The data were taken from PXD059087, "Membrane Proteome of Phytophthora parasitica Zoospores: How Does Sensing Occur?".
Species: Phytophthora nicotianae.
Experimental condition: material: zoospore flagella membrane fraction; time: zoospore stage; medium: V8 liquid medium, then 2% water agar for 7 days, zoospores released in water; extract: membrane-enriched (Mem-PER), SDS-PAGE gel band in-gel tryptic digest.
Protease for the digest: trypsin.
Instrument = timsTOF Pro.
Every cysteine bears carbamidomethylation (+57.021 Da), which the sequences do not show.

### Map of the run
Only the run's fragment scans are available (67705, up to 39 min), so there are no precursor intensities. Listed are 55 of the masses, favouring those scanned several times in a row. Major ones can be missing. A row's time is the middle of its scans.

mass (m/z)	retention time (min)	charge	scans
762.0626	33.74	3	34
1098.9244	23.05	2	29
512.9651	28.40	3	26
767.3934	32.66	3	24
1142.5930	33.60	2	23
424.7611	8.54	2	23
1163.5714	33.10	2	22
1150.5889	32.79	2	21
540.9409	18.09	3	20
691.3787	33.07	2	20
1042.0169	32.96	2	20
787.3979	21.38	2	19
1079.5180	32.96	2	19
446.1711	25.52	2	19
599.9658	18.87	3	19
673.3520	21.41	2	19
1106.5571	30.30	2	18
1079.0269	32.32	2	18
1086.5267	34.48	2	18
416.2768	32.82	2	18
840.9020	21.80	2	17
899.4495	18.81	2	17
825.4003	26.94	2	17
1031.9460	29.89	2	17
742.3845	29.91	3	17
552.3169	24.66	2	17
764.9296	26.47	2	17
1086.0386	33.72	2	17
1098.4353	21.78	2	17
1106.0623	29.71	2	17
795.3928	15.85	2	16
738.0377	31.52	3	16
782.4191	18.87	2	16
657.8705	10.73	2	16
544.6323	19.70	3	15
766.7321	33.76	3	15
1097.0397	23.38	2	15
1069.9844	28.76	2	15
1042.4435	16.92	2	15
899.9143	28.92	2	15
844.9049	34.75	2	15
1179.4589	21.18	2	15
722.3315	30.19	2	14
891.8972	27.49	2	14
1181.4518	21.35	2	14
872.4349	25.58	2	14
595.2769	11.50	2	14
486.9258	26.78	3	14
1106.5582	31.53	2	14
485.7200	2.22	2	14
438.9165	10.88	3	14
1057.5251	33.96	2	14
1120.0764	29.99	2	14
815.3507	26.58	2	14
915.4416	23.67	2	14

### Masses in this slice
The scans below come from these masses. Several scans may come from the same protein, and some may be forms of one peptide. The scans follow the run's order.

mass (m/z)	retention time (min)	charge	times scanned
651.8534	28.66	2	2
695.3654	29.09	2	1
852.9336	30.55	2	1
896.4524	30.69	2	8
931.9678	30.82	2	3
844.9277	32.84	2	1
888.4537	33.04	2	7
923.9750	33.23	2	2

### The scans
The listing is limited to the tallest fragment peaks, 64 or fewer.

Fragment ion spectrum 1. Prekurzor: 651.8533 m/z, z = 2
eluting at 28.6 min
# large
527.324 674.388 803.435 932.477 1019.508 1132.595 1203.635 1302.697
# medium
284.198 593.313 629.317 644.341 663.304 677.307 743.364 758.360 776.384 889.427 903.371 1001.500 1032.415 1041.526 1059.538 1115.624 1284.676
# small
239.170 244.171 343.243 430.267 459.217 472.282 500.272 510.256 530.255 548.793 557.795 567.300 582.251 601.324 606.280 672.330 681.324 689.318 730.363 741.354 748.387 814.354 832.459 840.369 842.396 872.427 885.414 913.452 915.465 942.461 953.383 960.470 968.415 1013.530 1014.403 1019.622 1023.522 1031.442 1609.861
Identified fragments: 430.267 (y4), 527.324 (y5), 674.388 (y6), 803.435 (y7), 932.477 (y8), 1019.508 (y9), 510.256 (y9 2+), 1132.595 (y10), 1203.635 (y11), 284.198 (b3), 500.272 (b5), 629.317 (b6), 776.384 (b7), 960.470 (b9), 1059.538 (b10), 1001.500 (y9-H2O), 557.795 (y10-H2O 2+), 593.313 (y11-H2O 2+), 942.461 (b9-H2O), 1041.526 (b10-H2O), 472.282 (a5), 601.324 (a6), 748.387 (a7), 1302.697 (precursor)
Candidate sequences:
- VALSEEFPSVPK | 0.99
Source protein: Mitochondrial-processing peptidase subunit alpha-2 (AM587_10016990, W2IFE1)

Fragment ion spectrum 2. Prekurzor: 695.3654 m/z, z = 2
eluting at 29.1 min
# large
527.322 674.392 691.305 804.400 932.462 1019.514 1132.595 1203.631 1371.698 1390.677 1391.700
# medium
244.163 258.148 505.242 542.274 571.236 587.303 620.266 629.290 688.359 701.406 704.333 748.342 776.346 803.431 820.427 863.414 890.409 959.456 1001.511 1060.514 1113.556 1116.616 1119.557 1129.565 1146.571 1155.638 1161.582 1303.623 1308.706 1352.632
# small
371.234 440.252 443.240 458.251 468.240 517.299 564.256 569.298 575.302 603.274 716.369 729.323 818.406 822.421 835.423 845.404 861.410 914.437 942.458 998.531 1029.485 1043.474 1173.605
Relative to scan 1, the neutral mass is about 87.02 Da heavier. Recurring here: scan 1's y5, y6, y7, y8, y9, y10 and y11. Moved by the same mass: that scan's b5 to 587.303 (b6 here), b7 to 863.414 (b8 here), b10 to 1146.571 (b11 here).
Identified fragments: 244.163 (y2), 527.322 (y5), 674.392 (y6), 803.431 (y7), 932.462 (y8), 1019.514 (y9), 1132.595 (y10), 1203.631 (y11), 258.148 (b3), 371.234 (b4), 587.303 (b6), 863.414 (b8), 1146.571 (b11), 1001.511 (y9-H2O), 440.252 (b5-H2O), 569.298 (b6-H2O), 845.404 (b8-H2O), 942.458 (b9-H2O), 1029.485 (b10-H2O), 835.423 (a8)
Candidate sequences:
- SVALSEEFPSVPK | 0.99
Source protein: Mitochondrial-processing peptidase subunit alpha-2 (AM587_10016990, W2IFE1)

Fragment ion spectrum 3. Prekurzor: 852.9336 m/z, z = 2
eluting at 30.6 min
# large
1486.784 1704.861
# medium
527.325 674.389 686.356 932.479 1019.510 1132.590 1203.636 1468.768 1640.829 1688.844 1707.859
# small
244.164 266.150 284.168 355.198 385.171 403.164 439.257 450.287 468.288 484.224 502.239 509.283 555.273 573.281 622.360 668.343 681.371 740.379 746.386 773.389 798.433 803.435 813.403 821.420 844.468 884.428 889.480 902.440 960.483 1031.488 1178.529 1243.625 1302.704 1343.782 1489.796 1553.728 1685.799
Relative to scan 2, the neutral mass is about 315.14 Da heavier. The peaks in common include that scan's y2, y5, y6, y7, y8, y9, y10 and y11. Shifted by that mass: that scan's b3 to 573.281 (b6 here), b4 to 686.356 (b7 here), b6 to 902.440 (b9 here), b8 to 1178.529 (b11 here).
Identified fragments: 244.164 (y2), 527.325 (y5), 674.389 (y6), 803.435 (y7), 932.479 (y8), 1019.510 (y9), 1132.590 (y10), 1203.636 (y11), 1302.704 (y12), 1486.784 (y14), 403.164 (b4), 502.239 (b5), 573.281 (b6), 686.356 (b7), 773.389 (b8), 902.440 (b9), 1031.488 (b10), 1178.529 (b11), 1468.768 (y14-H2O), 484.224 (b5-H2O), 555.273 (b6-H2O), 622.360 (b7-CH4SO), 668.343 (b7-H2O), 884.428 (b9-H2O), 1704.861 (precursor), 355.198 (int(PSVA)), 468.288 (int(PSVAL))
Candidate sequences:
- AM(+15.99)PSVALSEEFPSVPK | 0.99
Source protein: Mitochondrial-processing peptidase subunit alpha-2 (AM587_10016990, W2IFE1)

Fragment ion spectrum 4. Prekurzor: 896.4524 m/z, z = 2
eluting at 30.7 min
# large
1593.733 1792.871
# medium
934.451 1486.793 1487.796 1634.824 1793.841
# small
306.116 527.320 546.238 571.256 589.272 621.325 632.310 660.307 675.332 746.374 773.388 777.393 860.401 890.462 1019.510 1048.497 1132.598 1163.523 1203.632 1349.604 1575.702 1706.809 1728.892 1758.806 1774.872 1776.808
Relative to scan 3, the neutral mass is about 87.04 Da heavier. The peaks in common include scan 3's y5, y9, y10, y11 and y14. Moved by the same mass: scan 3's b5 to 589.272 (b6 here), b6 to 660.307 (b7 here), b7 to 773.388 (b8 here).
Identified fragments: 527.320 (y5), 1019.510 (y9), 1132.598 (y10), 1203.632 (y11), 1486.793 (y14), 306.116 (b3), 589.272 (b6), 660.307 (b7), 773.388 (b8), 571.256 (b6-H2O), 632.310 (a7), 1487.796 (y14 isotope)
Candidate sequences:
- SAM(+15.99)PSVALSEEFPSVPK | 0.90
Source protein: Mitochondrial-processing peptidase subunit alpha-2 (AM587_10016990, W2IFE1)

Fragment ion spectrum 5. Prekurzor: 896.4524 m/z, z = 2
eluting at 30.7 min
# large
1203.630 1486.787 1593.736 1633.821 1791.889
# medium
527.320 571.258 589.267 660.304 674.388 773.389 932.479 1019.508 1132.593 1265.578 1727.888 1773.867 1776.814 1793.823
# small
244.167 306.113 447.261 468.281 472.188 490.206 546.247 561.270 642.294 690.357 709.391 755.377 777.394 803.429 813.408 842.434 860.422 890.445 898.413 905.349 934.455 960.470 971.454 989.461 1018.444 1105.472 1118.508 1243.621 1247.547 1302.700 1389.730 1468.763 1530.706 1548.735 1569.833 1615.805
The same precursor as scan 4 and at about the same time. The peaks in common include scan 4's b6, b7, b8, y5, y9, y10, y11 and y14.
Identified fragments: 244.167 (y2), 527.320 (y5), 674.388 (y6), 803.429 (y7), 932.479 (y8), 1019.508 (y9), 1132.593 (y10), 1203.630 (y11), 1302.700 (y12), 1389.730 (y13), 1486.787 (y14), 1633.821 (y15), 306.113 (b3), 589.267 (b6), 660.304 (b7), 773.389 (b8), 860.422 (b9), 989.461 (b10), 1118.508 (b11), 1265.578 (b12), 1548.735 (b15), 1468.763 (y14-H2O), 1615.805 (y15-H2O), 472.188 (b5-H2O), 571.258 (b6-H2O), 642.294 (b7-H2O), 709.391 (b8-CH4SO), 755.377 (b8-H2O), 971.454 (b10-H2O), 561.270 (a6), 1791.889 (precursor), 468.281 (int(PSVAL))
Candidate sequences:
- SAM(+15.99)PSVALSEEFPSVPK | 0.99
Source protein: Mitochondrial-processing peptidase subunit alpha-2 (AM587_10016990, W2IFE1)

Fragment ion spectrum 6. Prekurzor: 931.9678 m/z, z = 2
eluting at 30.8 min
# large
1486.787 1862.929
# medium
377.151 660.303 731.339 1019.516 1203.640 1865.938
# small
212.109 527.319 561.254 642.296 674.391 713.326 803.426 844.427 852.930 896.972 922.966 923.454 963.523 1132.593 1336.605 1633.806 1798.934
Against scan 4, this peptide measures about 71.03 Da heavier. The peaks in common include that scan's y5, y9, y10, y11 and y14. Shifted by that mass: scan 4's b3 to 377.151 (b4 here), b6 to 660.303 (b7 here), b7 to 731.339 (b8 here), b8 to 844.427 (b9 here).
Identified fragments: 527.319 (y5), 674.391 (y6), 803.426 (y7), 1019.516 (y9), 1132.593 (y10), 1203.640 (y11), 1486.787 (y14), 1633.806 (y15), 852.930 (y16 2+), 377.151 (b4), 660.303 (b7), 731.339 (b8), 844.427 (b9), 1336.605 (b13), 642.296 (b7-H2O), 713.326 (b8-H2O), 922.966 (precursor-H2O 2+), 923.454 (precursor-NH3 2+), 1862.929 (precursor)
Candidate sequences:
- ASAM(+15.99)PSVALSEEFPSVPK | 0.99
Source protein: Mitochondrial-processing peptidase subunit alpha-2 (AM587_10016990, W2IFE1)

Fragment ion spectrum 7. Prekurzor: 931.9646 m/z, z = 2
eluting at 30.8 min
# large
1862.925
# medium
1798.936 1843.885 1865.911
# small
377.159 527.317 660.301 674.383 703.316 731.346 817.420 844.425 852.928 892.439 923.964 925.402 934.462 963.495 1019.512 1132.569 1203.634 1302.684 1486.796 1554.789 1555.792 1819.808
The same precursor as scan 6 and at about the same time. Recurring here: scan 6's b9, y5, y6, y9, y10, y11, y14 and y16 2+.
Identified fragments: 527.317 (y5), 674.383 (y6), 1019.512 (y9), 1132.569 (y10), 1203.634 (y11), 1302.684 (y12), 1486.796 (y14), 817.420 (y15 2+), 852.928 (y16 2+), 660.301 (b7), 731.346 (b8), 844.425 (b9), 1862.925 (precursor)
Candidate sequences:
- ASAM(+15.99)PSVALSEEFPSVPK | 0.99
Source protein: Mitochondrial-processing peptidase subunit alpha-2 (AM587_10016990, W2IFE1)

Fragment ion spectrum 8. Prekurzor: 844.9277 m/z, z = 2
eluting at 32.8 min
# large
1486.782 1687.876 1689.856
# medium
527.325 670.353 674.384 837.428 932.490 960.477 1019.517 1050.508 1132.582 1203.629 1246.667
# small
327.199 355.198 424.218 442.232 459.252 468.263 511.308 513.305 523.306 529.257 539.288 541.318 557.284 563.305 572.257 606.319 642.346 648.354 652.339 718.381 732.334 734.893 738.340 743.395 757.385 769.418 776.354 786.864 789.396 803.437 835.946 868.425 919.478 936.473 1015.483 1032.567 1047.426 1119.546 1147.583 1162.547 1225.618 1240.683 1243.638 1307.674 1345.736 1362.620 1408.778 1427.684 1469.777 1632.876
Relative to scan 3, the neutral mass is about 16.01 Da lighter. Shared peaks include that scan's y5, y6, y7, y8, y9, y10, y11 and y14. Moved by the same mass: scan 3's b7 to 670.353, b8 to 757.385, b10 to 1015.483.
Identified fragments: 527.325 (y5), 674.384 (y6), 803.437 (y7), 932.490 (y8), 1019.517 (y9), 1132.582 (y10), 1203.629 (y11), 1486.782 (y14), 557.284 (b6), 670.353 (b7), 757.385 (b8), 1015.483 (b10), 1162.547 (b11), 1469.777 (y14-NH3), 734.893 (y14-H2O 2+), 652.339 (b7-H2O), 868.425 (b9-H2O), 1427.684 (b14-H2O), 355.198 (int(PSVA))
Candidate sequences:
- AMPSVALSEEFPSVPK | 0.99
Source protein: Mitochondrial-processing peptidase subunit alpha-2 (AM587_10016990, W2IFE1)

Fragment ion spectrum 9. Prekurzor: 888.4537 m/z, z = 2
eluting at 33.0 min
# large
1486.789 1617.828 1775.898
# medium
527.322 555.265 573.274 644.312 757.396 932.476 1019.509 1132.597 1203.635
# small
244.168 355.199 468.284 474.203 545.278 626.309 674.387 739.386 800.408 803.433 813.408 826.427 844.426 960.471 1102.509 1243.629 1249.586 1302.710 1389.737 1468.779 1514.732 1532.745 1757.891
Compared with scan 4, the neutral mass is about 16.00 Da lighter. The peaks in common include scan 4's y5, y9, y10, y11 and y14. Shifted by that mass: that scan's b6 to 573.274, b7 to 644.312, b8 to 757.396.
Identified fragments: 244.168 (y2), 527.322 (y5), 674.387 (y6), 803.433 (y7), 932.476 (y8), 1019.509 (y9), 1132.597 (y10), 1203.635 (y11), 1302.710 (y12), 1389.737 (y13), 1486.789 (y14), 1617.828 (y15), 474.203 (b5), 573.274 (b6), 644.312 (b7), 757.396 (b8), 844.426 (b9), 1102.509 (b11), 1249.586 (b12), 1532.745 (b15), 1468.779 (y14-H2O), 800.408 (y15-H2O 2+), 555.265 (b6-H2O), 739.386 (b8-H2O), 826.427 (b9-H2O), 1514.732 (b15-H2O), 545.278 (a6), 1775.898 (precursor), 355.199 (int(PSVA)), 468.284 (int(PSVAL))
Candidate sequences:
- SAMPSVALSEEFPSVPK | 0.99
Source protein: Mitochondrial-processing peptidase subunit alpha-2 (AM587_10016990, W2IFE1)

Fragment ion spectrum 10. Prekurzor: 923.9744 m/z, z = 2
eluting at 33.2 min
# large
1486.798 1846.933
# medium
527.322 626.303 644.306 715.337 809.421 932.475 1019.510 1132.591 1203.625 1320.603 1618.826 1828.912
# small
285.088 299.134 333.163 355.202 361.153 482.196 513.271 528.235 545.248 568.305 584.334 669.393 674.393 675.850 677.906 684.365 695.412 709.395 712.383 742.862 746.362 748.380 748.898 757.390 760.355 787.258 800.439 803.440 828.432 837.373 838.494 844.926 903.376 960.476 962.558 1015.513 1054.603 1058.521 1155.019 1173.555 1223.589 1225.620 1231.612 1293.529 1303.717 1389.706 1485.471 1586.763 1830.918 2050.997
Against scan 7, the neutral mass is about 15.98 Da lighter. Shared peaks include scan 7's y5, y6, y9, y10, y11 and y14. Shifted by that mass, divided by the ion's charge: scan 7's b7 to 644.306, b9 to 828.432, y15 2+ to 809.421, y16 2+ to 844.926.
Identified fragments: 527.322 (y5), 674.393 (y6), 803.440 (y7), 932.475 (y8), 1019.510 (y9), 1132.591 (y10), 1203.625 (y11), 1389.706 (y13), 1486.798 (y14), 809.421 (y15 2+), 844.926 (y16 2+), 361.153 (b4), 545.248 (b6), 644.306 (b7), 715.337 (b8), 828.432 (b9), 1173.555 (b12), 1320.603 (b13), 626.303 (b7-H2O), 333.163 (a4), 800.439 (a9), 1846.933 (precursor), 355.202 (int(PSVA))
Candidate sequences:
- ASAMPSVALSEEFPSVPK | 0.99
Source protein: Mitochondrial-processing peptidase subunit alpha-2 (AM587_10016990, W2IFE1)

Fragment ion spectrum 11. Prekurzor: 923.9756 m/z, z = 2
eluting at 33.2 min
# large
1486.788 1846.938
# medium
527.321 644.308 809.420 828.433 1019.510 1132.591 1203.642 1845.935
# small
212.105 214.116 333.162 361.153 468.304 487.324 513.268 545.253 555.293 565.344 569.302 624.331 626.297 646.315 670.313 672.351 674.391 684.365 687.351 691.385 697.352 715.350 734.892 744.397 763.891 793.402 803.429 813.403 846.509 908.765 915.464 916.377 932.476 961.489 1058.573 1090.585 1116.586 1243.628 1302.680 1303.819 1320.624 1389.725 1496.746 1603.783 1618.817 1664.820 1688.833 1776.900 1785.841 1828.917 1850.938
The same precursor as scan 10 and at about the same time. Recurring here: that scan's y7, y8, y9, y10, y11, y13, y14 and y15 2+.
Identified fragments: 527.321 (y5), 674.391 (y6), 803.429 (y7), 932.476 (y8), 1019.510 (y9), 1132.591 (y10), 1203.642 (y11), 1302.680 (y12), 1389.725 (y13), 1486.788 (y14), 809.420 (y15 2+), 1688.833 (y16), 361.153 (b4), 644.308 (b7), 715.350 (b8), 828.433 (b9), 915.464 (b10), 1320.624 (b13), 1603.783 (b16), 734.892 (y14-H2O 2+), 212.105 (b3-H2O), 626.297 (b7-H2O), 333.162 (a4), 687.351 (a8), 1846.938 (precursor)
Candidate sequences:
- ASAMPSVALSEEFPSVPK | 0.99
Source protein: Mitochondrial-processing peptidase subunit alpha-2 (AM587_10016990, W2IFE1)

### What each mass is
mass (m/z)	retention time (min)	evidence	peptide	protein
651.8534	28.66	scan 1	VALSEEFPSVPK	Mitochondrial-processing peptidase subunit alpha-2 (W2IFE1)
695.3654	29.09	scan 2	SVALSEEFPSVPK	Mitochondrial-processing peptidase subunit alpha-2 (W2IFE1)
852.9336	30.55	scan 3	AM(+15.99)PSVALSEEFPSVPK	Mitochondrial-processing peptidase subunit alpha-2 (W2IFE1)
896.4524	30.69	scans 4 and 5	SAM(+15.99)PSVALSEEFPSVPK	Mitochondrial-processing peptidase subunit alpha-2 (W2IFE1)
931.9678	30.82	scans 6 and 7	ASAM(+15.99)PSVALSEEFPSVPK	Mitochondrial-processing peptidase subunit alpha-2 (W2IFE1)
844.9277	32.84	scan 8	AMPSVALSEEFPSVPK	Mitochondrial-processing peptidase subunit alpha-2 (W2IFE1)
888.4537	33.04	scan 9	SAMPSVALSEEFPSVPK	Mitochondrial-processing peptidase subunit alpha-2 (W2IFE1)
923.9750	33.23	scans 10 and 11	ASAMPSVALSEEFPSVPK	Mitochondrial-processing peptidase subunit alpha-2 (W2IFE1)

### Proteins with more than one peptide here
- Scans 1, 2, 3, 4, 5, 6, 7, 8, 9, 10 and 11: 5 peptides of Mitochondrial-processing peptidase subunit alpha-2 (AM587_10016990, W2IFE1). These scans cover residues 21-38 of its 447 residues.